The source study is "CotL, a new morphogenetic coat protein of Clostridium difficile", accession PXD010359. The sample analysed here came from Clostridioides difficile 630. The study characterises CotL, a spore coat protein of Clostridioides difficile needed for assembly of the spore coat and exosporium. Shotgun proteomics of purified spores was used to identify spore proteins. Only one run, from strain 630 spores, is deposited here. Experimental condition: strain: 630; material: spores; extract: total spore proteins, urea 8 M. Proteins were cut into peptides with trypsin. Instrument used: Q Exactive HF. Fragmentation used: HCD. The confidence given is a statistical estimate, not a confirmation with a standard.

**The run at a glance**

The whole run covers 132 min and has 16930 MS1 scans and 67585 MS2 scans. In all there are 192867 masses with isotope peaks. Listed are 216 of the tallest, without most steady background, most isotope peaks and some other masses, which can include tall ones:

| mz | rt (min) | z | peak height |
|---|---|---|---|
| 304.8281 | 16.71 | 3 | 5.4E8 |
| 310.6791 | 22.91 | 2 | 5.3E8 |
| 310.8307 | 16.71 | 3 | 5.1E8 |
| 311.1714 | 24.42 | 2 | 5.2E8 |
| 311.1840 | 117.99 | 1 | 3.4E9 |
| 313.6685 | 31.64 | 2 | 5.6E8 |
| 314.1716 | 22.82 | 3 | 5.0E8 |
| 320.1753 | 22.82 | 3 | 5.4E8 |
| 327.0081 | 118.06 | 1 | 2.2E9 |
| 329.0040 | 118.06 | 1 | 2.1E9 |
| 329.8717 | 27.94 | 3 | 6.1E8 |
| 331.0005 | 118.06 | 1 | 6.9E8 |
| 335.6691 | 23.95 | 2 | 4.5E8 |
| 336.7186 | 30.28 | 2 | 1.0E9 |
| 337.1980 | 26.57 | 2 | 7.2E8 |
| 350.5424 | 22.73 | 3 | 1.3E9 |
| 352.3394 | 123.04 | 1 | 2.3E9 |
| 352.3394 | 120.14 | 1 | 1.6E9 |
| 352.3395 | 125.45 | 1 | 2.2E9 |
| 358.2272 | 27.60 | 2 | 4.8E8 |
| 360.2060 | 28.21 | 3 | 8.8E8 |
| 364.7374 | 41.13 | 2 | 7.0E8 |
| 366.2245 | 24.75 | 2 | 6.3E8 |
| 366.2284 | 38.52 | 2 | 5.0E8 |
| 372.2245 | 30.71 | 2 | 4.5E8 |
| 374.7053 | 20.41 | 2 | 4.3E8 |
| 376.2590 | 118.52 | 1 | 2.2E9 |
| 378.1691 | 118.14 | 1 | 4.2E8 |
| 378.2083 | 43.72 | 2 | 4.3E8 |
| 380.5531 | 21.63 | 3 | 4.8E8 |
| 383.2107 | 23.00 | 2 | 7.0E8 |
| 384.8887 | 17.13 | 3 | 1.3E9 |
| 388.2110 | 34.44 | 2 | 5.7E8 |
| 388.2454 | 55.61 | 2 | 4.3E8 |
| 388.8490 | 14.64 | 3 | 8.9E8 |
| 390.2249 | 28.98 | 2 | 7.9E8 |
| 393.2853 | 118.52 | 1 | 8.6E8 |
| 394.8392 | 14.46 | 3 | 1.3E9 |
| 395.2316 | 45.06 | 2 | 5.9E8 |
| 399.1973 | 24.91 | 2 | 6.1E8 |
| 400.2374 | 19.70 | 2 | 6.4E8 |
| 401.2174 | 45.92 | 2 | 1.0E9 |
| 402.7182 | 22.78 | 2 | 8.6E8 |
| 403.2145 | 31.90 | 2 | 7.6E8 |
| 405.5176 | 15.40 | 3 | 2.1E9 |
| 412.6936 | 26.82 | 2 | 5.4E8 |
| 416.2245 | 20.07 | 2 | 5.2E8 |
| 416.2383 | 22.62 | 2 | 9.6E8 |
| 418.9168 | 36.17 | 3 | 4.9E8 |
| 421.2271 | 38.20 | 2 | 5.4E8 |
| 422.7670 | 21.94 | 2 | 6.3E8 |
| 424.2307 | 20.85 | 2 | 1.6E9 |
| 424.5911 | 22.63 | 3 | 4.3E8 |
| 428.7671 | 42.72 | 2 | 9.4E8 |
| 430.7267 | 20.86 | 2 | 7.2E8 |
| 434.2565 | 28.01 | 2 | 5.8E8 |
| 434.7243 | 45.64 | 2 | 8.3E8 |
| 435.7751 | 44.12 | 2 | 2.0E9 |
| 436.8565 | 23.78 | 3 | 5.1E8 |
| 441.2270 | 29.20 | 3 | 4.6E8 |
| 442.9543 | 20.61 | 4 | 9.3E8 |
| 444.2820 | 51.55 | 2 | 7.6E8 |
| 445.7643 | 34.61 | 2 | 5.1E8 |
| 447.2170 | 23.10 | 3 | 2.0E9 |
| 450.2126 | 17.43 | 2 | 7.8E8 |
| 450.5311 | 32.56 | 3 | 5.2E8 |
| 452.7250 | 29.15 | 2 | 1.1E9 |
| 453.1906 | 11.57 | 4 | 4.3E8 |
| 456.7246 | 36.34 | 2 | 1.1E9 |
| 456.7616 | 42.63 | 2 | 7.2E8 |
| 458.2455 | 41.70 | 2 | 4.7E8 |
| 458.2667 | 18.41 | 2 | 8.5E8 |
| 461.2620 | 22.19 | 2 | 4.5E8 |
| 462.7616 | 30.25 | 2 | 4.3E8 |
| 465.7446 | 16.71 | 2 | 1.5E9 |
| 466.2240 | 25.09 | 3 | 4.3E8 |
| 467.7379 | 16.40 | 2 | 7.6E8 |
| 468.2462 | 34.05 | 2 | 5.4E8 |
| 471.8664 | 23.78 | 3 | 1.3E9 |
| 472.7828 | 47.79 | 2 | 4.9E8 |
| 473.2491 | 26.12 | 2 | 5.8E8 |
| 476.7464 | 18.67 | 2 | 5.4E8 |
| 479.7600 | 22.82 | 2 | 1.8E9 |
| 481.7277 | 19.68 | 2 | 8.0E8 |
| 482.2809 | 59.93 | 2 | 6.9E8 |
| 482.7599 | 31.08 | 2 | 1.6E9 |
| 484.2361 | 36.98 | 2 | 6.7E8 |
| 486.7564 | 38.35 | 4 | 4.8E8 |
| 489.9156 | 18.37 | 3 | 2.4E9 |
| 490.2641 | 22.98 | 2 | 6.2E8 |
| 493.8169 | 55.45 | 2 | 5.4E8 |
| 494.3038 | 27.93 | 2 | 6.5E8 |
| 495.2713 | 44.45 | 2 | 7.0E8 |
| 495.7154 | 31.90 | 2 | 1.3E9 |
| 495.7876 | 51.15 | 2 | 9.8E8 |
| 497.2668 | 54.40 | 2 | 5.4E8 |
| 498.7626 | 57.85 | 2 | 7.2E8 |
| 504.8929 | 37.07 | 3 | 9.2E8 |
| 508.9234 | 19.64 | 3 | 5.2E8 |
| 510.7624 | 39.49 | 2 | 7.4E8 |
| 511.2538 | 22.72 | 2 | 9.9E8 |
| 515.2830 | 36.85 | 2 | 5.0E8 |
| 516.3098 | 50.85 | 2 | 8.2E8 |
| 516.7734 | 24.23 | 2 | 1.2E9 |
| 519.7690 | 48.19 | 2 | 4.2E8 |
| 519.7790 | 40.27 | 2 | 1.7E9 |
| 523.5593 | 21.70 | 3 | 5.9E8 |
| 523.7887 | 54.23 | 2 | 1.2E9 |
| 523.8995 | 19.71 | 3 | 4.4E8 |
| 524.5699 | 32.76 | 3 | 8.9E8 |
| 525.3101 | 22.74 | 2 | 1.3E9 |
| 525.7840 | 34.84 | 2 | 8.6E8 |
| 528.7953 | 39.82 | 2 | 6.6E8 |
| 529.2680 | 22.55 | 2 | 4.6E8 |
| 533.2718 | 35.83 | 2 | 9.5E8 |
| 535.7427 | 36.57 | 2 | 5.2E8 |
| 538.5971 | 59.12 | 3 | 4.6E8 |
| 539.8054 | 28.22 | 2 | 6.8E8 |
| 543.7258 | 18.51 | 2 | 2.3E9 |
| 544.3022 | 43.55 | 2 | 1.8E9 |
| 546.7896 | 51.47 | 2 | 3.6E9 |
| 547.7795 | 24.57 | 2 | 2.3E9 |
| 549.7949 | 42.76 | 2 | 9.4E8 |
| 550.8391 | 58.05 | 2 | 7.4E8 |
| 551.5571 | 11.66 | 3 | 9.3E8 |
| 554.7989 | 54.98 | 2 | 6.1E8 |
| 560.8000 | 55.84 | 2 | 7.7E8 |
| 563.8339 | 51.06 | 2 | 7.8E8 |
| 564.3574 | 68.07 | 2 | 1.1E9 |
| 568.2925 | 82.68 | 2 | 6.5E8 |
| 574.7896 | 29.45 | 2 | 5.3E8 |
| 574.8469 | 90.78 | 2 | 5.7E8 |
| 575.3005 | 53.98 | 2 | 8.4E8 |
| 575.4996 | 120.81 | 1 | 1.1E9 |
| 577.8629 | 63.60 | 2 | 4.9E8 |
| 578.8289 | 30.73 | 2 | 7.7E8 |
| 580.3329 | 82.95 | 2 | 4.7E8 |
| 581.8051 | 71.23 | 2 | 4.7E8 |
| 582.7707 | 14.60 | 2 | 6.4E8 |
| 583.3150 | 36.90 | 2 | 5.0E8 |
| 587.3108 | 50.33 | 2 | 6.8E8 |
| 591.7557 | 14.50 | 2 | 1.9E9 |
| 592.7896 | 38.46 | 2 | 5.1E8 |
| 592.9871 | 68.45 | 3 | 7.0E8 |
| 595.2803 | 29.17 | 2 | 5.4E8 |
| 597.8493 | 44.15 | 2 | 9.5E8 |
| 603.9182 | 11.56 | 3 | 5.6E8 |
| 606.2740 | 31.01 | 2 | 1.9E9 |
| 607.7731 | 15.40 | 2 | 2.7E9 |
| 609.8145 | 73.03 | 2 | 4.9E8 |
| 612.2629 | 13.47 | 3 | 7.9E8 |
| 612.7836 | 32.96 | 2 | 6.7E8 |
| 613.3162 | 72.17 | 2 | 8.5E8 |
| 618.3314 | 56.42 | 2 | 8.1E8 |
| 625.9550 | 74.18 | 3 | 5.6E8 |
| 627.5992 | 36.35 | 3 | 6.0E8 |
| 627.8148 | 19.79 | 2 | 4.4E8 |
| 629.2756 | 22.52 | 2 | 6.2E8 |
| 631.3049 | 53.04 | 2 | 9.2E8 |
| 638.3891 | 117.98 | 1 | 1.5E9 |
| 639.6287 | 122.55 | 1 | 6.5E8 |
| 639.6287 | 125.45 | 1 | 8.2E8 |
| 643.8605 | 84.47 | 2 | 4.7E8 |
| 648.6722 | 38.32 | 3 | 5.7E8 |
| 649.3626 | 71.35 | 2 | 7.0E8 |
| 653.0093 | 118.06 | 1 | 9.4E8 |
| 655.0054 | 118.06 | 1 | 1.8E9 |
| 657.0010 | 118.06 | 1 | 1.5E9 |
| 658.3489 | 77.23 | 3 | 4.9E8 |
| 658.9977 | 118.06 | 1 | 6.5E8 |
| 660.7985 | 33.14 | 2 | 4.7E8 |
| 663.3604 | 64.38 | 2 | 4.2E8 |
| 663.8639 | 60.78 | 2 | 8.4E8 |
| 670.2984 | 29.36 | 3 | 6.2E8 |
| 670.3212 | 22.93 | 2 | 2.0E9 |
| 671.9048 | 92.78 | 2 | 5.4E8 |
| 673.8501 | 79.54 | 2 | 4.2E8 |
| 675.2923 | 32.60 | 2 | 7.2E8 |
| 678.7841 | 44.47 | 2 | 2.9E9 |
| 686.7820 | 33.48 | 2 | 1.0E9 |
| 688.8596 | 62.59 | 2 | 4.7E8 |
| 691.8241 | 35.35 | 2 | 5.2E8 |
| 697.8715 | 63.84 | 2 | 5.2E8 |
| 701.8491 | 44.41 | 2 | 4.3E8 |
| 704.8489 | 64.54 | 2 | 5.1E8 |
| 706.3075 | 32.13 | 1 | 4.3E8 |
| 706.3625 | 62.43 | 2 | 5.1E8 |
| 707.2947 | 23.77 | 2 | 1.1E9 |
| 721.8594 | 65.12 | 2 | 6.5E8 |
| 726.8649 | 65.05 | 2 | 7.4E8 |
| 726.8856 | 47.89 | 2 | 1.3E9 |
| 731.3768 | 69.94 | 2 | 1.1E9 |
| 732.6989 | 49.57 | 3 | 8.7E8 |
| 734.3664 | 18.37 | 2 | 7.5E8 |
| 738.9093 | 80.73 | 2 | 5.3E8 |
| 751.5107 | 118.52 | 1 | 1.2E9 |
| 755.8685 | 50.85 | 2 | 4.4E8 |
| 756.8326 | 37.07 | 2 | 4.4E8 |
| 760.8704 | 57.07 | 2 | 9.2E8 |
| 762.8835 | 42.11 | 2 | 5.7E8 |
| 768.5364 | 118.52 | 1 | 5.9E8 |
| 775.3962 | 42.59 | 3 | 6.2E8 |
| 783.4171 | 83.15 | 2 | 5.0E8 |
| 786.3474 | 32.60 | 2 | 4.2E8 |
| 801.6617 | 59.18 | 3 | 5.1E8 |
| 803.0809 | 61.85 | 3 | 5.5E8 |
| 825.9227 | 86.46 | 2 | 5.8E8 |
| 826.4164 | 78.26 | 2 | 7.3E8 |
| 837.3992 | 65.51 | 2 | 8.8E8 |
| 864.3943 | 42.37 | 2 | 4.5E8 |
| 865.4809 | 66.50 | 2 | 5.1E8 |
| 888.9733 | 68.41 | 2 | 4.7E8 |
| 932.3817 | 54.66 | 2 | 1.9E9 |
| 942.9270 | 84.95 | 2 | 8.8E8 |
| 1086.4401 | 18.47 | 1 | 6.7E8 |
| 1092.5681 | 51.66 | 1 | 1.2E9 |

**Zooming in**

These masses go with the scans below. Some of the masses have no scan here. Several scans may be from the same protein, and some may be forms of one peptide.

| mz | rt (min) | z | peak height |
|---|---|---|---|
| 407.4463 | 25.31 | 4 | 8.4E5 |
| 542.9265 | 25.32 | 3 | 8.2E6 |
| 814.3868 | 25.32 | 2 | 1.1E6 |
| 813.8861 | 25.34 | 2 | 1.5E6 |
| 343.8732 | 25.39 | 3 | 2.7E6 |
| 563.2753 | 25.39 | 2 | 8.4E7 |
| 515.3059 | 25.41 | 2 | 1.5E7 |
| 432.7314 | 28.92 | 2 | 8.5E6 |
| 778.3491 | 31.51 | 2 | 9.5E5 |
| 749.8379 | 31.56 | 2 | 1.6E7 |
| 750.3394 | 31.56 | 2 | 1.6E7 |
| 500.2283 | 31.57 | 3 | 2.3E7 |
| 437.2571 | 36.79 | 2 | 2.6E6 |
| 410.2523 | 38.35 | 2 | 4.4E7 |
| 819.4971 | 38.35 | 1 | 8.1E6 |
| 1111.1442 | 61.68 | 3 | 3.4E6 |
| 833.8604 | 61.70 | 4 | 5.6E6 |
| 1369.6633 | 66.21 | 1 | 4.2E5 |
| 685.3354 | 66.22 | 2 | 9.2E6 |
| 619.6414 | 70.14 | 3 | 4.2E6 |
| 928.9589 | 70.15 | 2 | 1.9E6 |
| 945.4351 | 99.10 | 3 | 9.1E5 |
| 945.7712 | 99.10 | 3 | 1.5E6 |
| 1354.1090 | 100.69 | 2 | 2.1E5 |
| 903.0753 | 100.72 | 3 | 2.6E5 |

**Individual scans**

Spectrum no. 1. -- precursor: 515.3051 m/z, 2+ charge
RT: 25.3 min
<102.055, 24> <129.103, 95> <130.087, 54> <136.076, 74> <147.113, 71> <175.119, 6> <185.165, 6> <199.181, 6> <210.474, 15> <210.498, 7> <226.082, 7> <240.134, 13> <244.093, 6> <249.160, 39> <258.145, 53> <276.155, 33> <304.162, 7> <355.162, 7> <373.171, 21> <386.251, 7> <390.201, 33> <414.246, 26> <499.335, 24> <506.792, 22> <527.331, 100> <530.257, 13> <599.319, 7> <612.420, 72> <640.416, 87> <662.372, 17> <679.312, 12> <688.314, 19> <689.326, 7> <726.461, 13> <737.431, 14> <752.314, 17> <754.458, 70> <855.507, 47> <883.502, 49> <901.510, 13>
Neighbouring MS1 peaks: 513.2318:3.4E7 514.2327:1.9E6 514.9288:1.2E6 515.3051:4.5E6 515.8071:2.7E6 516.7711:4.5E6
ID: RSGILINEK (99%)
What each peak is:
<102.055, 24>(immonium E) <129.103, 95>(y1-H2O) <130.087, 54>(y1-NH3) <136.076, 74>(unknown) <147.113, 71>(y1) <175.119, 6>(unknown) <185.165, 6>(unknown) <199.181, 6>(unknown) <210.474, 15>(unknown) <210.498, 7>(unknown) <226.082, 7>(internal-NE-H2O) <240.134, 13>(unknown) <244.093, 6>(internal-NE) <249.160, 39>(unknown) <258.145, 53>(y2-H2O) <276.155, 33>(y2) <304.162, 7>(unknown) <355.162, 7>(unknown) <373.171, 21>(y3-NH3) <386.251, 7>(a4) <390.201, 33>(y3) <414.246, 26>(b4) <499.335, 24>(a5) <506.792, 22>(prec-NH3++) <527.331, 100>(b5) <530.257, 13>(unknown) <599.319, 7>(unknown) <612.420, 72>(a6) <640.416, 87>(b6) <662.372, 17>(unknown) <679.312, 12>(unknown) <688.314, 19>(unknown) <689.326, 7>(unknown) <726.461, 13>(a7) <737.431, 14>(b7-NH3) <752.314, 17>(unknown) <754.458, 70>(b7) <855.507, 47>(a8) <883.502, 49>(b8) <901.510, 13>(unknown)

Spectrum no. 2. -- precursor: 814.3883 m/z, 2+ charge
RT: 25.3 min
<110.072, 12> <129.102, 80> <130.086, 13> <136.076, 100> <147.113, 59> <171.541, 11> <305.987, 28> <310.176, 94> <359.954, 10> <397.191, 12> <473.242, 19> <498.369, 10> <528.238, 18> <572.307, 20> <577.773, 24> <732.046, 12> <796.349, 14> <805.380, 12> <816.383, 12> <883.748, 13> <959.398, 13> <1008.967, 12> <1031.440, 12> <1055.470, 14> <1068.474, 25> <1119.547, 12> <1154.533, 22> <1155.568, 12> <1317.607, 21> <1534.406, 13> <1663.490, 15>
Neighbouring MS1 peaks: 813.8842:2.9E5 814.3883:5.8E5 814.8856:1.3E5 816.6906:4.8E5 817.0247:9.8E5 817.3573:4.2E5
ID: KTESLHDEDVYYK picked at isotope +1 (99%)
What each peak is:
<110.072, 12>(immonium H) <129.102, 80>(y1-H2O) <130.086, 13>(y1-NH3) <136.076, 100>(immonium Y) <147.113, 59>(y1) <171.541, 11>(unknown) <305.987, 28>(unknown) <310.176, 94>(y2) <359.954, 10>(unknown) <397.191, 12>(b7-H2O++) <473.242, 19>(y3) <498.369, 10>(unknown) <528.238, 18>(b9++) <572.307, 20>(y4) <577.773, 24>(b10++) <732.046, 12>(unknown) <796.349, 14>(unknown) <805.380, 12>(prec-NH3++) <816.383, 12>(y6) <883.748, 13>(unknown) <959.398, 13>(unknown) <1008.967, 12>(unknown) <1031.440, 12>(unknown) <1055.470, 14>(b9) <1068.474, 25>(y8) <1119.547, 12>(unknown) <1154.533, 22>(b10) <1155.568, 12>(unknown) <1317.607, 21>(b11) <1534.406, 13>(unknown) <1663.490, 15>(unknown)

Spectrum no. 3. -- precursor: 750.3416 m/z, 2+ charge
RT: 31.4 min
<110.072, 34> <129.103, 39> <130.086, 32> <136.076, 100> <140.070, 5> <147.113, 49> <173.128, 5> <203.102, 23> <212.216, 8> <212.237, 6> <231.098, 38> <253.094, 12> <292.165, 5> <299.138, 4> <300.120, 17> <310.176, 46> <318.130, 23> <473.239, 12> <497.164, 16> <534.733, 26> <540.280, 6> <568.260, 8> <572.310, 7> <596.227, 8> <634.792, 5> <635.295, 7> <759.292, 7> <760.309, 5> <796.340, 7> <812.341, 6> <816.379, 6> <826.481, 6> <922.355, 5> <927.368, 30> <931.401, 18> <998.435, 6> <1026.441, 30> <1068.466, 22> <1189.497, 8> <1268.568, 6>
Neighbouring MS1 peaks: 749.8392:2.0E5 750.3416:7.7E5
ID: TESLHDEDVYYK picked at isotope +1 (99%)
What each peak is:
<110.072, 34>(immonium H) <129.103, 39>(y1-H2O) <130.086, 32>(y1-NH3) <136.076, 100>(immonium Y) <140.070, 5>(unknown) <147.113, 49>(y1) <173.128, 5>(unknown) <203.102, 23>(a2) <212.216, 8>(unknown) <212.237, 6>(unknown) <231.098, 38>(b2) <253.094, 12>(internal-HD) <292.165, 5>(y2-H2O) <299.138, 4>(unknown) <300.120, 17>(b3-H2O) <310.176, 46>(y2) <318.130, 23>(b3) <473.239, 12>(y3) <497.164, 16>(internal-HDED) <534.733, 26>(y8++) <540.280, 6>(unknown) <568.260, 8>(unknown) <572.310, 7>(y4) <596.227, 8>(unknown) <634.792, 5>(y10++) <635.295, 7>(y10++ M+1) <759.292, 7>(unknown) <760.309, 5>(unknown) <796.340, 7>(unknown) <812.341, 6>(b7) <816.379, 6>(y6) <826.481, 6>(unknown) <922.355, 5>(unknown) <927.368, 30>(b8) <931.401, 18>(y7) <998.435, 6>(a9) <1026.441, 30>(b9) <1068.466, 22>(y8) <1189.497, 8>(b10) <1268.568, 6>(y10)

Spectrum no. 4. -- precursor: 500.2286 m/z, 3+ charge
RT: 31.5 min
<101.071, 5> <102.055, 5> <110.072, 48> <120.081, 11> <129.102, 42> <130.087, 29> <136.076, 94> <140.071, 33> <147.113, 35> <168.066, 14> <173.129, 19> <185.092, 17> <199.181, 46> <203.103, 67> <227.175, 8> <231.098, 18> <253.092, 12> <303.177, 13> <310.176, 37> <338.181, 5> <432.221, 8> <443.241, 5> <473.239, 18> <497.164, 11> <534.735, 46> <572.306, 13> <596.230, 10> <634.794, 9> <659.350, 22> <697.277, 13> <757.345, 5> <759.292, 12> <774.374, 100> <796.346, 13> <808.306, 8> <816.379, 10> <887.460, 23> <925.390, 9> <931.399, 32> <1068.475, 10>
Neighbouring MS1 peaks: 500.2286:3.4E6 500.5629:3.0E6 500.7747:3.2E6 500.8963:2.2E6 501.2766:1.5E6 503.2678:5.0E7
ID: TESLHDEDVYYK (99%)
What each peak is:
<101.071, 5>(unknown) <102.055, 5>(immonium E) <110.072, 48>(immonium H) <120.081, 11>(unknown) <129.102, 42>(y1-H2O) <130.087, 29>(y1-NH3) <136.076, 94>(immonium Y) <140.071, 33>(unknown) <147.113, 35>(y1) <168.066, 14>(unknown) <173.129, 19>(unknown) <185.092, 17>(unknown) <199.181, 46>(unknown) <203.103, 67>(a2) <227.175, 8>(unknown) <231.098, 18>(b2) <253.092, 12>(internal-HD) <303.177, 13>(unknown) <310.176, 37>(y2) <338.181, 5>(internal-SLH) <432.221, 8>(unknown) <443.241, 5>(unknown) <473.239, 18>(y3) <497.164, 11>(internal-HDED) <534.735, 46>(y8++) <572.306, 13>(y4) <596.230, 10>(unknown) <634.794, 9>(y10++) <659.350, 22>(unknown) <697.277, 13>(unknown) <757.345, 5>(unknown) <759.292, 12>(unknown) <774.374, 100>(unknown) <796.346, 13>(unknown) <808.306, 8>(unknown) <816.379, 10>(y6) <887.460, 23>(unknown) <925.390, 9>(unknown) <931.399, 32>(y7) <1068.475, 10>(y8)
Probable co-eluting peptide: IIDNIEQR/2 at m/z 500.78, with b2 227.175, y2 303.177, y3 432.221, y5 659.350, y6 774.374, y7 887.460

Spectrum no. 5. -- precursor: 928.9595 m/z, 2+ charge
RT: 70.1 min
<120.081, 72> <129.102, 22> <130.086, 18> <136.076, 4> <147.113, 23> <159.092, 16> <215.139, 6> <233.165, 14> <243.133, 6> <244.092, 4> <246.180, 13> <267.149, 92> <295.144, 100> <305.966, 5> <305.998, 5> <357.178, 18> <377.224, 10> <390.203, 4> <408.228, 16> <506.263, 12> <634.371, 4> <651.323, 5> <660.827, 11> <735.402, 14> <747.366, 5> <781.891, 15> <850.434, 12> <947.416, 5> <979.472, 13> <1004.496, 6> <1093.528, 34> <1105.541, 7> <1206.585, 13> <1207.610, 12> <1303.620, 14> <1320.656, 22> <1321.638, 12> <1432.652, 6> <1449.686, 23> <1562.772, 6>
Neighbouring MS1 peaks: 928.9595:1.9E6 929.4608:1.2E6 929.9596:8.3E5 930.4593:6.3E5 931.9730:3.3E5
ID: FFIENLNEDTKEMVK (99%)
What each peak is:
<120.081, 72>(immonium F) <129.102, 22>(y1-H2O) <130.086, 18>(y1-NH3) <136.076, 4>(unknown) <147.113, 23>(y1) <159.092, 16>(unknown) <215.139, 6>(internal-IE-CO) <233.165, 14>(unknown) <243.133, 6>(internal-IE) <244.092, 4>(internal-EN) <246.180, 13>(y2) <267.149, 92>(a2) <295.144, 100>(b2) <305.966, 5>(unknown) <305.998, 5>(unknown) <357.178, 18>(internal-IEN) <377.224, 10>(y3) <390.203, 4>(internal-FIE) <408.228, 16>(b3) <506.263, 12>(y4) <634.371, 4>(y5) <651.323, 5>(b5) <660.827, 11>(y11++) <735.402, 14>(y6) <747.366, 5>(b6-NH3) <781.891, 15>(y13++) <850.434, 12>(y7) <947.416, 5>(unknown) <979.472, 13>(y8) <1004.496, 6>(unknown) <1093.528, 34>(y9) <1105.541, 7>(unknown) <1206.585, 13>(y10) <1207.610, 12>(unknown) <1303.620, 14>(y11-NH3) <1320.656, 22>(y11) <1321.638, 12>(unknown) <1432.652, 6>(y12-NH3) <1449.686, 23>(y12) <1562.772, 6>(y13)

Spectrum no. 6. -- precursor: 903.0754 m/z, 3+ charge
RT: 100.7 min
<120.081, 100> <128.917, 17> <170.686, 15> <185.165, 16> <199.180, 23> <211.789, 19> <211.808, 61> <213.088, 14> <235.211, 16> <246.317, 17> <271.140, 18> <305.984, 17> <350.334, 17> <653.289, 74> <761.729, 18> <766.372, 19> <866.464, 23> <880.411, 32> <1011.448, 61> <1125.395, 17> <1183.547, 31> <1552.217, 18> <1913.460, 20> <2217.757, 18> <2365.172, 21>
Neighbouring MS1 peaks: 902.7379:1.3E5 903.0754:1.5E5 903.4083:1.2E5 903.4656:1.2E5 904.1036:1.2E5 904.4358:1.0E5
ID: GITDEEC[Carbamidomethyl]LPDFFVTAMNIGYEER picked at isotope +1 (60%); alternatively other (40%)
What each peak is:
<120.081, 100>(immonium F) <128.917, 17>(unknown) <170.686, 15>(unknown) <185.165, 16>(unknown) <199.180, 23>(unknown) <211.789, 19>(unknown) <211.808, 61>(unknown) <213.088, 14>(internal-PD) <235.211, 16>(unknown) <246.317, 17>(unknown) <271.140, 18>(unknown) <305.984, 17>(unknown) <350.334, 17>(unknown) <653.289, 74>(y5) <761.729, 18>(unknown) <766.372, 19>(y6) <866.464, 23>(unknown) <880.411, 32>(y7) <1011.448, 61>(y8) <1125.395, 17>(unknown) <1183.547, 31>(y10) <1552.217, 18>(unknown) <1913.460, 20>(unknown) <2217.757, 18>(unknown) <2365.172, 21>(unknown)

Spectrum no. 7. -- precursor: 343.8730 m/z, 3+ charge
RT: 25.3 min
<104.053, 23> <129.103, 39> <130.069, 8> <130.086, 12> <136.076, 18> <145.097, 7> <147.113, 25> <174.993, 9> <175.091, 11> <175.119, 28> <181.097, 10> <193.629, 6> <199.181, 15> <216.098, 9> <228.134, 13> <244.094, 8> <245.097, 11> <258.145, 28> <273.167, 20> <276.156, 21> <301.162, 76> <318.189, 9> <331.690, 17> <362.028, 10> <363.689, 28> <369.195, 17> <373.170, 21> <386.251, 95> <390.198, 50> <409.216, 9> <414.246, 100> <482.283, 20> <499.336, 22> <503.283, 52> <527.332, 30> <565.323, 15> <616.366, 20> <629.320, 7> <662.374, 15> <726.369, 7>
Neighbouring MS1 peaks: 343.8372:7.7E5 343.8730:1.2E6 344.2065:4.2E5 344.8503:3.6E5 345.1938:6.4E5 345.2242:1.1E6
Same neutral mass as scan 1, in a different charge state and at about the same time. Recurring here: scan 1's b4, b5, y1, y2 and y3.
ID: RSGILINEK (99%)
What each peak is:
<104.053, 23>(unknown) <129.103, 39>(y1-H2O) <130.069, 8>(y2-NH3++) <130.086, 12>(y1-NH3) <136.076, 18>(unknown) <145.097, 7>(unknown) <147.113, 25>(y1) <174.993, 9>(unknown) <175.091, 11>(unknown) <175.119, 28>(unknown) <181.097, 10>(unknown) <193.629, 6>(unknown) <199.181, 15>(unknown) <216.098, 9>(internal-NE-CO) <228.134, 13>(internal-IN) <244.094, 8>(internal-NE) <245.097, 11>(unknown) <258.145, 28>(y2-H2O) <273.167, 20>(a3) <276.156, 21>(y2) <301.162, 76>(b3) <318.189, 9>(unknown) <331.690, 17>(unknown) <362.028, 10>(unknown) <363.689, 28>(unknown) <369.195, 17>(unknown) <373.170, 21>(y3-NH3) <386.251, 95>(a4) <390.198, 50>(y3) <409.216, 9>(unknown) <414.246, 100>(b4) <482.283, 20>(unknown) <499.336, 22>(a5) <503.283, 52>(y4) <527.332, 30>(b5) <565.323, 15>(unknown) <616.366, 20>(y5) <629.320, 7>(unknown) <662.374, 15>(unknown) <726.369, 7>(unknown)

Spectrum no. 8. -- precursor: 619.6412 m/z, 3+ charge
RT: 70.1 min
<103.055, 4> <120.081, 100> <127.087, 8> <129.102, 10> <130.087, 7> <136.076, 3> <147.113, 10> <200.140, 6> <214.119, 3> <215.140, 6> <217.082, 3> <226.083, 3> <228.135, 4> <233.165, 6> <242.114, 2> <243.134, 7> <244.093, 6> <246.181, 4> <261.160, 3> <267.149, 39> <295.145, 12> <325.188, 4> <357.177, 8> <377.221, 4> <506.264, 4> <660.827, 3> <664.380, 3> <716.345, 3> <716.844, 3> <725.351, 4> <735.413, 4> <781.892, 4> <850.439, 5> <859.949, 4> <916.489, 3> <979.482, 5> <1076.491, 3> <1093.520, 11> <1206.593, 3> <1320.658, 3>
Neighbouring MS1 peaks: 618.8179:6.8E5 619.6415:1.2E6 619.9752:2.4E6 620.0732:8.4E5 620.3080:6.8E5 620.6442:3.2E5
Same neutral mass as scan 5, in a different charge state and at about the same time. Recurring here: that scan's y6, y7, y8, y9, y10, y11, y11++ and y13++.
ID: FFIENLNEDTKEMVK (99%)
What each peak is:
<103.055, 4>(unknown) <120.081, 100>(immonium F) <127.087, 8>(unknown) <129.102, 10>(y1-H2O) <130.087, 7>(y1-NH3) <136.076, 3>(unknown) <147.113, 10>(y1) <200.140, 6>(internal-NL-CO) <214.119, 3>(unknown) <215.140, 6>(internal-IE-CO) <217.082, 3>(internal-DT) <226.083, 3>(internal-EN-H2O) <228.135, 4>(internal-NL) <233.165, 6>(internal-FI-CO) <242.114, 2>(unknown) <243.134, 7>(internal-IE) <244.093, 6>(internal-EN) <246.181, 4>(y2) <261.160, 3>(internal-FI) <267.149, 39>(a2) <295.145, 12>(b2) <325.188, 4>(unknown) <357.177, 8>(internal-IEN) <377.221, 4>(y3) <506.264, 4>(y4) <660.827, 3>(y11++) <664.380, 3>(unknown) <716.345, 3>(y12-H2O++) <716.844, 3>(y12-NH3++) <725.351, 4>(y12++) <735.413, 4>(y6) <781.892, 4>(y13++) <850.439, 5>(y7) <859.949, 4>(unknown) <916.489, 3>(unknown) <979.482, 5>(y8) <1076.491, 3>(y9-NH3) <1093.520, 11>(y9) <1206.593, 3>(y10) <1320.658, 3>(y11)

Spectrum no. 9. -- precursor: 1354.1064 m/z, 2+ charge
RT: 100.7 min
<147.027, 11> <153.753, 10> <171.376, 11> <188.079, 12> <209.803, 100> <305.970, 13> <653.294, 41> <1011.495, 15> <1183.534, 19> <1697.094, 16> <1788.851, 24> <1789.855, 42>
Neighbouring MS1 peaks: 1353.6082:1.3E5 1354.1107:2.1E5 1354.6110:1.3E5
ID: GITDEEC[Carbamidomethyl]LPDFFVTAMNIGYEER picked at isotope +1 (60%); alternatively other (40%)
What each peak is:
<147.027, 11>(unknown) <153.753, 10>(unknown) <171.376, 11>(unknown) <188.079, 12>(unknown) <209.803, 100>(unknown) <305.970, 13>(unknown) <653.294, 41>(y5) <1011.495, 15>(unknown) <1183.534, 19>(y10) <1697.094, 16>(unknown) <1788.851, 24>(y15) <1789.855, 42>(y15 M+1)

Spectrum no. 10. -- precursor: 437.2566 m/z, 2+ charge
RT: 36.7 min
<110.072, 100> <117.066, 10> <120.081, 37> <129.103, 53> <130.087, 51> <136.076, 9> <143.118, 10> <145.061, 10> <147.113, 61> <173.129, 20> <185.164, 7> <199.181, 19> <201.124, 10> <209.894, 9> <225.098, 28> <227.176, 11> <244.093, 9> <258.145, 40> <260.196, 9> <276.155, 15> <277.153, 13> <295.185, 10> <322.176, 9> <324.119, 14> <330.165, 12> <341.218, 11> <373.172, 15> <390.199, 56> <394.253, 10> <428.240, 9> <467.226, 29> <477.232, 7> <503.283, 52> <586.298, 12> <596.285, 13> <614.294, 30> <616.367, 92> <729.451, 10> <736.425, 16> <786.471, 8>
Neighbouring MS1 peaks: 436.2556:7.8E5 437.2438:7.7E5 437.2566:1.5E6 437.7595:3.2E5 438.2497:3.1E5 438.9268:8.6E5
Relative to scan 1, the neutral mass is about 156.10 Da lighter. Recurring here: scan 1's y1, y2 and y3. Shifted by that mass: that scan's b4 to 258.145 (b3 here).
ID: SGILINEK (99%)
What each peak is:
<110.072, 100>(unknown) <117.066, 10>(a2) <120.081, 37>(unknown) <129.103, 53>(y1-H2O) <130.087, 51>(y1-NH3) <136.076, 9>(unknown) <143.118, 10>(unknown) <145.061, 10>(b2) <147.113, 61>(y1) <173.129, 20>(unknown) <185.164, 7>(unknown) <199.181, 19>(internal-IL-CO) <201.124, 10>(unknown) <209.894, 9>(unknown) <225.098, 28>(unknown) <227.176, 11>(internal-IL) <244.093, 9>(internal-NE) <258.145, 40>(b3) <260.196, 9>(unknown) <276.155, 15>(y2) <277.153, 13>(unknown) <295.185, 10>(unknown) <322.176, 9>(unknown) <324.119, 14>(unknown) <330.165, 12>(unknown) <341.218, 11>(internal-LIN) <373.172, 15>(y3-NH3) <390.199, 56>(y3) <394.253, 10>(unknown) <428.240, 9>(unknown) <467.226, 29>(unknown) <477.232, 7>(unknown) <503.283, 52>(y4) <586.298, 12>(unknown) <596.285, 13>(unknown) <614.294, 30>(unknown) <616.367, 92>(y5) <729.451, 10>(y6) <736.425, 16>(unknown) <786.471, 8>(y7)

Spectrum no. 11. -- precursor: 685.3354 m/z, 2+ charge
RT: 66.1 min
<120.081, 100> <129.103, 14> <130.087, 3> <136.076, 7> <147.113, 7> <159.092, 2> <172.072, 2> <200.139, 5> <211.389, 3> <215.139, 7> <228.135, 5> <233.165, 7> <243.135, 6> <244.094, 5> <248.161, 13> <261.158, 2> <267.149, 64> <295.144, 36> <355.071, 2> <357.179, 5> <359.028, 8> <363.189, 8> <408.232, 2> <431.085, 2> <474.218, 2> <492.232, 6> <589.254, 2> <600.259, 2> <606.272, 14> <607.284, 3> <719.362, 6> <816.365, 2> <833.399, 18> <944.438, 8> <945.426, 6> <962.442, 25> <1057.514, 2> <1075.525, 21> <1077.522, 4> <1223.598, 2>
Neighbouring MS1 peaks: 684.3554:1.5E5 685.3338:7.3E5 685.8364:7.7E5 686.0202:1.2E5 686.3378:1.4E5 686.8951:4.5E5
Against scan 8, this peptide measures about 487.25 Da lighter. The peaks in common include that scan's b2 and y1. Moved by the same mass: that scan's y6 to 248.161 (y2 here), y7 to 363.189 (y3 here), y8 to 492.232 (y4 here), y9 to 606.272 (y5 here), y10 to 719.362 (y6 here).
ID: FFIENLNEDTK (99%)
What each peak is:
<120.081, 100>(immonium F) <129.103, 14>(y1-H2O) <130.087, 3>(y1-NH3) <136.076, 7>(unknown) <147.113, 7>(y1) <159.092, 2>(unknown) <172.072, 2>(unknown) <200.139, 5>(internal-NL-CO) <211.389, 3>(unknown) <215.139, 7>(internal-IE-CO) <228.135, 5>(internal-NL) <233.165, 7>(internal-FI-CO) <243.135, 6>(internal-IE) <244.094, 5>(internal-EN) <248.161, 13>(y2) <261.158, 2>(internal-FI) <267.149, 64>(a2) <295.144, 36>(b2) <355.071, 2>(unknown) <357.179, 5>(internal-IEN) <359.028, 8>(unknown) <363.189, 8>(y3) <408.232, 2>(b3) <431.085, 2>(unknown) <474.218, 2>(y4-H2O) <492.232, 6>(y4) <589.254, 2>(unknown) <600.259, 2>(unknown) <606.272, 14>(y5) <607.284, 3>(unknown) <719.362, 6>(y6) <816.365, 2>(unknown) <833.399, 18>(y7) <944.438, 8>(y8-H2O) <945.426, 6>(unknown) <962.442, 25>(y8) <1057.514, 2>(y9-H2O) <1075.525, 21>(y9) <1077.522, 4>(unknown) <1223.598, 2>(unknown)

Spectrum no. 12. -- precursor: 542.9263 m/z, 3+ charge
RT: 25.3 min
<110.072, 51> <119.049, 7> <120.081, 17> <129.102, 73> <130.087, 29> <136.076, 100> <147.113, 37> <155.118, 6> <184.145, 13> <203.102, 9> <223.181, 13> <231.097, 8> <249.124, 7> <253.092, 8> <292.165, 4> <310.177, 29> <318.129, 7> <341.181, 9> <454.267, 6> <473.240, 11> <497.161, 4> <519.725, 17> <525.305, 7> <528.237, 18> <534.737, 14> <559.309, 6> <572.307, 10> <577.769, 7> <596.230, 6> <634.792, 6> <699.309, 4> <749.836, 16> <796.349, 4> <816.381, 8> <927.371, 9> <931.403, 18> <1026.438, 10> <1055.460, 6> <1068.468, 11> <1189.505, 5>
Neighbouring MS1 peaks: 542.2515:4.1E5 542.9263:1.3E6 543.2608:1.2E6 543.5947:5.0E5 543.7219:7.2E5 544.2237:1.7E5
Relative to scan 4, this peptide measures about 128.09 Da heavier. Recurring here: scan 4's y2, y3, y4, y6, y7, y8, y8++ and y10++.
ID: KTESLHDEDVYYK (99%)
What each peak is:
<110.072, 51>(immonium H) <119.049, 7>(unknown) <120.081, 17>(unknown) <129.102, 73>(y1-H2O) <130.087, 29>(y1-NH3) <136.076, 100>(immonium Y) <147.113, 37>(y1) <155.118, 6>(unknown) <184.145, 13>(unknown) <203.102, 9>(internal-TE-CO) <223.181, 13>(unknown) <231.097, 8>(internal-TE) <249.124, 7>(unknown) <253.092, 8>(internal-HD) <292.165, 4>(y2-H2O) <310.177, 29>(y2) <318.129, 7>(internal-TES) <341.181, 9>(b3-H2O) <454.267, 6>(unknown) <473.240, 11>(y3) <497.161, 4>(internal-HDED) <519.725, 17>(b9-NH3++) <525.305, 7>(unknown) <528.237, 18>(b9++) <534.737, 14>(y8++) <559.309, 6>(b5) <572.307, 10>(y4) <577.769, 7>(b10++) <596.230, 6>(unknown) <634.792, 6>(y10++) <699.309, 4>(y11++) <749.836, 16>(y12++) <796.349, 4>(unknown) <816.381, 8>(y6) <927.371, 9>(unknown) <931.403, 18>(y7) <1026.438, 10>(unknown) <1055.460, 6>(b9) <1068.468, 11>(y8) <1189.505, 5>(unknown)

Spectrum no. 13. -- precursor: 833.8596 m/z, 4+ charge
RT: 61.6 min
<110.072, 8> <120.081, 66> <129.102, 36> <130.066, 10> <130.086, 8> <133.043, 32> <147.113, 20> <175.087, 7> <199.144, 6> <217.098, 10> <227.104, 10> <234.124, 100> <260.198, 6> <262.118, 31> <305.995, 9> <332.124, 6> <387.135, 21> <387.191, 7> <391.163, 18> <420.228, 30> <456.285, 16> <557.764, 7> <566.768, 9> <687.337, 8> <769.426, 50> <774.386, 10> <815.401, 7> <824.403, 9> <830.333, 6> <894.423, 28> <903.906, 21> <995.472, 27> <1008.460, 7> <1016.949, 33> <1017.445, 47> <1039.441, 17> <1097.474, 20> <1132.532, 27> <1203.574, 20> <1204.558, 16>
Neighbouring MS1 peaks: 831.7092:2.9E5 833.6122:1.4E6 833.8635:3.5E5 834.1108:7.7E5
ID: NFEEDEKFVC[Carbamidomethyl]PEC[Carbamidomethyl]GSEGIAHTGGC[Carbamidomethyl]SIC[Carbamidomethyl]LK picked at isotope +2 (90%)
What each peak is:
<110.072, 8>(immonium H) <120.081, 66>(immonium F) <129.102, 36>(y1-H2O) <130.066, 10>(unknown) <130.086, 8>(y1-NH3) <133.043, 32>(immonium C(cam)) <147.113, 20>(y1) <175.087, 7>(unknown) <199.144, 6>(unknown) <217.098, 10>(unknown) <227.104, 10>(internal-PE) <234.124, 100>(a2) <260.198, 6>(y2) <262.118, 31>(b2) <305.995, 9>(unknown) <332.124, 6>(unknown) <387.135, 21>(internal-C[Carbamidomethyl]PE) <387.191, 7>(internal-SEGI) <391.163, 18>(b3) <420.228, 30>(y3) <456.285, 16>(unknown) <557.764, 7>(y10-H2O++) <566.768, 9>(y10++) <687.337, 8>(y13++) <769.426, 50>(unknown) <774.386, 10>(unknown) <815.401, 7>(unknown) <824.403, 9>(unknown) <830.333, 6>(unknown) <894.423, 28>(y8) <903.906, 21>(y17++) <995.472, 27>(y9) <1008.460, 7>(unknown) <1016.949, 33>(y19++) <1017.445, 47>(y19++ M+1) <1039.441, 17>(b8) <1097.474, 20>(unknown) <1132.532, 27>(y10) <1203.574, 20>(y11) <1204.558, 16>(unknown)

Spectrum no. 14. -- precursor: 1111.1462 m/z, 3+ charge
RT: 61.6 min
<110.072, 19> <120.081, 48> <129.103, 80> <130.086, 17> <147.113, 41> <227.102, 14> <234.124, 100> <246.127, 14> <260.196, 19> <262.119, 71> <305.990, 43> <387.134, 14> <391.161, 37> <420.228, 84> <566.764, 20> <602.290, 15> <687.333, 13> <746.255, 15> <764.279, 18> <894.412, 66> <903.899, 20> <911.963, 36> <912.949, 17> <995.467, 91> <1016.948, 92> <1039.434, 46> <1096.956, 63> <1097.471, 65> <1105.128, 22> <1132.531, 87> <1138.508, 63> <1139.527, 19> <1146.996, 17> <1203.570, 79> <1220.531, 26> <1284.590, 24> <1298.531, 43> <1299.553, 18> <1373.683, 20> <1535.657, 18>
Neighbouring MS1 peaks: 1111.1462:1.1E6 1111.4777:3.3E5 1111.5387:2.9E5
ID: NFEEDEKFVC[Carbamidomethyl]PEC[Carbamidomethyl]GSEGIAHTGGC[Carbamidomethyl]SIC[Carbamidomethyl]LK picked at isotope +1 (99%)
What each peak is:
<110.072, 19>(immonium H) <120.081, 48>(immonium F) <129.103, 80>(y1-H2O) <130.086, 17>(y1-NH3) <147.113, 41>(y1) <227.102, 14>(internal-PE) <234.124, 100>(a2) <246.127, 14>(unknown) <260.196, 19>(y2) <262.119, 71>(b2) <305.990, 43>(unknown) <387.134, 14>(internal-C[Carbamidomethyl]PE) <391.161, 37>(b3) <420.228, 84>(y3) <566.764, 20>(y10++) <602.290, 15>(y11++) <687.333, 13>(y13++) <746.255, 15>(b6-H2O) <764.279, 18>(b6) <894.412, 66>(y8) <903.899, 20>(y17++) <911.963, 36>(unknown) <912.949, 17>(unknown) <995.467, 91>(y9) <1016.948, 92>(y19++) <1039.434, 46>(b8) <1096.956, 63>(y20++) <1097.471, 65>(unknown) <1105.128, 22>(prec-NH3+++) <1132.531, 87>(y10) <1138.508, 63>(b9) <1139.527, 19>(unknown) <1146.996, 17>(unknown) <1203.570, 79>(y11) <1220.531, 26>(unknown) <1284.590, 24>(unknown) <1298.531, 43>(b10) <1299.553, 18>(unknown) <1373.683, 20>(y13) <1535.657, 18>(unknown)

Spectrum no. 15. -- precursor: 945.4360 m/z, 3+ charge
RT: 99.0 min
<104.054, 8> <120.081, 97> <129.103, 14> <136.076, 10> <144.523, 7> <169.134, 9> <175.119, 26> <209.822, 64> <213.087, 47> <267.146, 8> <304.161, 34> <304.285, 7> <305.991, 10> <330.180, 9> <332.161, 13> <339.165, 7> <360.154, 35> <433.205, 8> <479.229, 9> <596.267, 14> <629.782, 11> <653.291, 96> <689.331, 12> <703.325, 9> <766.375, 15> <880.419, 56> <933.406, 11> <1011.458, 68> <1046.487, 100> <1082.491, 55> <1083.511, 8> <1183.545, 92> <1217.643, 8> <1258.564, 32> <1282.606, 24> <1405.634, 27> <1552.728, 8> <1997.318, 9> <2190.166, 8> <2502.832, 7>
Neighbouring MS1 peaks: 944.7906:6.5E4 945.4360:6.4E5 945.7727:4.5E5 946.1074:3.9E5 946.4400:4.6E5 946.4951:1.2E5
ID: KGITDEEC[Carbamidomethyl]LPDFFVTAMNIGYEER (99%)
What each peak is:
<104.054, 8>(immonium M) <120.081, 97>(immonium F) <129.103, 14>(unknown) <136.076, 10>(immonium Y) <144.523, 7>(unknown) <169.134, 9>(unknown) <175.119, 26>(y1) <209.822, 64>(unknown) <213.087, 47>(internal-PD) <267.146, 8>(unknown) <304.161, 34>(y2) <304.285, 7>(unknown) <305.991, 10>(unknown) <330.180, 9>(unknown) <332.161, 13>(unknown) <339.165, 7>(unknown) <360.154, 35>(internal-PDF) <433.205, 8>(y3) <479.229, 9>(unknown) <596.267, 14>(y4) <629.782, 11>(b11++) <653.291, 96>(y5) <689.331, 12>(unknown) <703.325, 9>(b12++) <766.375, 15>(y6) <880.419, 56>(y7) <933.406, 11>(b8) <1011.458, 68>(y8) <1046.487, 100>(b9) <1082.491, 55>(y9) <1083.511, 8>(unknown) <1183.545, 92>(y10) <1217.643, 8>(unknown) <1258.564, 32>(b11) <1282.606, 24>(y11) <1405.634, 27>(b12) <1552.728, 8>(b13) <1997.318, 9>(unknown) <2190.166, 8>(unknown) <2502.832, 7>(unknown)

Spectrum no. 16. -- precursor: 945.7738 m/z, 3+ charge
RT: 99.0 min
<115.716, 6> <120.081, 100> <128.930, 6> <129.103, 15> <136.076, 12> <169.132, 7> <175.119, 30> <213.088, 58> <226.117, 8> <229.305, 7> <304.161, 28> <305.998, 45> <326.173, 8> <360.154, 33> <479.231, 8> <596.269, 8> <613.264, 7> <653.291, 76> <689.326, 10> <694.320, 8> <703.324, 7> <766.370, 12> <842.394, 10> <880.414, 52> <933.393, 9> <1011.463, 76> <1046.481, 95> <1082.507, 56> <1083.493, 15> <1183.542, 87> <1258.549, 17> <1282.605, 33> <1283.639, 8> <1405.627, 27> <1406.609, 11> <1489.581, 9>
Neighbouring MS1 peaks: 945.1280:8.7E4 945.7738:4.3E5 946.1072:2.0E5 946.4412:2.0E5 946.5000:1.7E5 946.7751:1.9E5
ID: KGITDEEC[Carbamidomethyl]LPDFFVTAMNIGYEER picked at isotope +1 (99%)
What each peak is:
<115.716, 6>(unknown) <120.081, 100>(immonium F) <128.930, 6>(unknown) <129.103, 15>(unknown) <136.076, 12>(immonium Y) <169.132, 7>(unknown) <175.119, 30>(y1) <213.088, 58>(internal-PD) <226.117, 8>(unknown) <229.305, 7>(unknown) <304.161, 28>(y2) <305.998, 45>(unknown) <326.173, 8>(internal-LPD) <360.154, 33>(internal-PDF) <479.231, 8>(unknown) <596.269, 8>(y4) <613.264, 7>(unknown) <653.291, 76>(y5) <689.326, 10>(unknown) <694.320, 8>(b12-H2O++) <703.324, 7>(b12++) <766.370, 12>(y6) <842.394, 10>(unknown) <880.414, 52>(y7) <933.393, 9>(b8) <1011.463, 76>(y8) <1046.481, 95>(b9) <1082.507, 56>(y9) <1083.493, 15>(unknown) <1183.542, 87>(y10) <1258.549, 17>(b11) <1282.605, 33>(y11) <1283.639, 8>(unknown) <1405.627, 27>(b12) <1406.609, 11>(unknown) <1489.581, 9>(unknown)

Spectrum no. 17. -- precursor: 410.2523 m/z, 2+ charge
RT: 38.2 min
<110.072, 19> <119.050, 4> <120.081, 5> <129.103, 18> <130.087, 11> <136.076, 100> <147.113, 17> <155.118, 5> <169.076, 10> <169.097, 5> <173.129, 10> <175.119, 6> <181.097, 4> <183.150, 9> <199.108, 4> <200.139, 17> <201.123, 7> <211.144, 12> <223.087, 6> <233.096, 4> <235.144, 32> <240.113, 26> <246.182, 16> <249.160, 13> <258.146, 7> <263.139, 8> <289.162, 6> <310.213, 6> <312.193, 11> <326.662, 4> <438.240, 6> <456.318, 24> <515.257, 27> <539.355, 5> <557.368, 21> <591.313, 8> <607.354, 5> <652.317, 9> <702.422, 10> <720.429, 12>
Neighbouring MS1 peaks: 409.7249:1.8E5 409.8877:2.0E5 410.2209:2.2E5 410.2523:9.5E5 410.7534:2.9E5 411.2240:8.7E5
ID: VYTPIVK (98%)
What each peak is:
<110.072, 19>(unknown) <119.050, 4>(unknown) <120.081, 5>(unknown) <129.103, 18>(y1-H2O) <130.087, 11>(y1-NH3) <136.076, 100>(immonium Y) <147.113, 17>(y1) <155.118, 5>(unknown) <169.076, 10>(unknown) <169.097, 5>(unknown) <173.129, 10>(unknown) <175.119, 6>(unknown) <181.097, 4>(internal-TP-H2O) <183.150, 9>(internal-PI-CO) <199.108, 4>(internal-TP) <200.139, 17>(unknown) <201.123, 7>(unknown) <211.144, 12>(internal-PI) <223.087, 6>(unknown) <233.096, 4>(unknown) <235.144, 32>(a2) <240.113, 26>(unknown) <246.182, 16>(y2) <249.160, 13>(unknown) <258.146, 7>(unknown) <263.139, 8>(b2) <289.162, 6>(unknown) <310.213, 6>(internal-PIV) <312.193, 11>(internal-TPI) <326.662, 4>(unknown) <438.240, 6>(unknown) <456.318, 24>(y4) <515.257, 27>(unknown) <539.355, 5>(y5-H2O) <557.368, 21>(y5) <591.313, 8>(unknown) <607.354, 5>(unknown) <652.317, 9>(unknown) <702.422, 10>(y6-H2O) <720.429, 12>(y6)

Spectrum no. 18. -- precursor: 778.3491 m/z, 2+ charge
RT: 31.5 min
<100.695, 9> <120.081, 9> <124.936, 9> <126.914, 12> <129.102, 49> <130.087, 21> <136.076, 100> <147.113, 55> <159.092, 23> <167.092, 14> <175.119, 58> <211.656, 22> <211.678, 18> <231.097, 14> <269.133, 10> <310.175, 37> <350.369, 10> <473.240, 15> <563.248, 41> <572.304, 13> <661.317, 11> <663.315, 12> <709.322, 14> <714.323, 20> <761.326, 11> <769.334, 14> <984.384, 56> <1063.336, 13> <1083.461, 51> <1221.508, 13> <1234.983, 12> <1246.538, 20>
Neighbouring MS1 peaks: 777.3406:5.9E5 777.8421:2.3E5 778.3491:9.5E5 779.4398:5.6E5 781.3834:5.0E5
Against scan 4, the neutral mass is about 57.02 Da heavier. Shared peaks include that scan's b2, y1, y2, y3 and y4. Shifted by that mass, divided by the ion's charge: that scan's y8++ to 563.248, y10++ to 663.315.
ID: TESLH[Carbamidomethyl]DEDVYYK (55%); alternatively TESLHDE[Carbamidomethyl]DVYYK (5%); alternatively other (40%)
The doubt is over which residue is modified.
What each peak is (top candidate):
<100.695, 9>(unknown) <120.081, 9>(unknown) <124.936, 9>(unknown) <126.914, 12>(unknown) <129.102, 49>(y1-H2O) <130.087, 21>(y1-NH3) <136.076, 100>(immonium Y) <147.113, 55>(y1) <159.092, 23>(unknown) <167.092, 14>(unknown) <175.119, 58>(unknown) <211.656, 22>(unknown) <211.678, 18>(unknown) <231.097, 14>(b2) <269.133, 10>(unknown) <310.175, 37>(y2) <350.369, 10>(unknown) <473.240, 15>(y3) <563.248, 41>(y8++) <572.304, 13>(y4) <661.317, 11>(unknown) <663.315, 12>(y10++) <709.322, 14>(unknown) <714.323, 20>(unknown) <761.326, 11>(unknown) <769.334, 14>(prec-H2O++) <984.384, 56>(b8) <1063.336, 13>(unknown) <1083.461, 51>(b9) <1221.508, 13>(unknown) <1234.983, 12>(unknown) <1246.538, 20>(b10)

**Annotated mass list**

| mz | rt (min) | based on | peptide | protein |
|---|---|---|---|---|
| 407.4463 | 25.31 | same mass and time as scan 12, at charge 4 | KTESLHDEDVYYK | Vitamin B12-dependent ribonucleotide reductase (Q18BC3) |
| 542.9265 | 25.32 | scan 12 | KTESLHDEDVYYK | Vitamin B12-dependent ribonucleotide reductase (Q18BC3) |
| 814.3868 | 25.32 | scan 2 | KTESLHDEDVYYK picked at isotope +1 | Vitamin B12-dependent ribonucleotide reductase (Q18BC3) |
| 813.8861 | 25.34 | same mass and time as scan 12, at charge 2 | KTESLHDEDVYYK | Vitamin B12-dependent ribonucleotide reductase (Q18BC3) |
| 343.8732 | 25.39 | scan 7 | RSGILINEK | Vitamin B12-dependent ribonucleotide reductase (Q18BC3) |
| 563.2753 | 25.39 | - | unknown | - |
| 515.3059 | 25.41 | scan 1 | RSGILINEK | Vitamin B12-dependent ribonucleotide reductase (Q18BC3) |
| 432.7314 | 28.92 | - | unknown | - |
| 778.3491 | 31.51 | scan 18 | TESLH[Carbamidomethyl]DEDVYYK (uncertain) | Vitamin B12-dependent ribonucleotide reductase (Q18BC3), if the peptide is right |
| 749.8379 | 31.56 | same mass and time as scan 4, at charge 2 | TESLHDEDVYYK | Vitamin B12-dependent ribonucleotide reductase (Q18BC3) |
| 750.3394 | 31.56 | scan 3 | TESLHDEDVYYK picked at isotope +1 | Vitamin B12-dependent ribonucleotide reductase (Q18BC3) |
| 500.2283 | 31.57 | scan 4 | TESLHDEDVYYK | Vitamin B12-dependent ribonucleotide reductase (Q18BC3) |
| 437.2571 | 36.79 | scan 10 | SGILINEK | Vitamin B12-dependent ribonucleotide reductase (Q18BC3) |
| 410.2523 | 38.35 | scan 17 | VYTPIVK | Vitamin B12-dependent ribonucleotide reductase (Q18BC3) |
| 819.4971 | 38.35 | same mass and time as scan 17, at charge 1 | VYTPIVK | Vitamin B12-dependent ribonucleotide reductase (Q18BC3) |
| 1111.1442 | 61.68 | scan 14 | NFEEDEKFVC[Carbamidomethyl]PEC[Carbamidomethyl]GSEGIAHTGGC[Carbamidomethyl]SIC[Carbamidomethyl]LK picked at isotope +1 | Vitamin B12-dependent ribonucleotide reductase (Q18BC3) |
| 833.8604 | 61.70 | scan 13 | NFEEDEKFVC[Carbamidomethyl]PEC[Carbamidomethyl]GSEGIAHTGGC[Carbamidomethyl]SIC[Carbamidomethyl]LK picked at isotope +2 | Vitamin B12-dependent ribonucleotide reductase (Q18BC3) |
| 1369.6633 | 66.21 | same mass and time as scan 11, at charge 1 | FFIENLNEDTK | Vitamin B12-dependent ribonucleotide reductase (Q18BC3) |
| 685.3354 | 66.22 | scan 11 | FFIENLNEDTK | Vitamin B12-dependent ribonucleotide reductase (Q18BC3) |
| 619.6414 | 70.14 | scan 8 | FFIENLNEDTKEMVK | Vitamin B12-dependent ribonucleotide reductase (Q18BC3) |
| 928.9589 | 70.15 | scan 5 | FFIENLNEDTKEMVK | Vitamin B12-dependent ribonucleotide reductase (Q18BC3) |
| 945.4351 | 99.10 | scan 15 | KGITDEEC[Carbamidomethyl]LPDFFVTAMNIGYEER | Vitamin B12-dependent ribonucleotide reductase (Q18BC3) |
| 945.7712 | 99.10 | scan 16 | KGITDEEC[Carbamidomethyl]LPDFFVTAMNIGYEER picked at isotope +1 | Vitamin B12-dependent ribonucleotide reductase (Q18BC3) |
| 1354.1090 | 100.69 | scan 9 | GITDEEC[Carbamidomethyl]LPDFFVTAMNIGYEER picked at isotope +1 (uncertain) | Vitamin B12-dependent ribonucleotide reductase (Q18BC3), if the peptide is right |
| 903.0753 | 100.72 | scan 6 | GITDEEC[Carbamidomethyl]LPDFFVTAMNIGYEER picked at isotope +1 (uncertain) | Vitamin B12-dependent ribonucleotide reductase (Q18BC3), if the peptide is right |

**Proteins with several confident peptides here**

- Scans 1, 2, 3, 4, 5, 7, 8, 10, 11, 12, 13, 14, 15, 16 and 17: 9 peptides of Vitamin B12-dependent ribonucleotide reductase (CD630_12610, Q18BC3). These scans cover residues 492-506, 545-564, 570-593, 647-655 and 694-722 of its 729 residues. Scans 6, 9 and 18 may belong here too.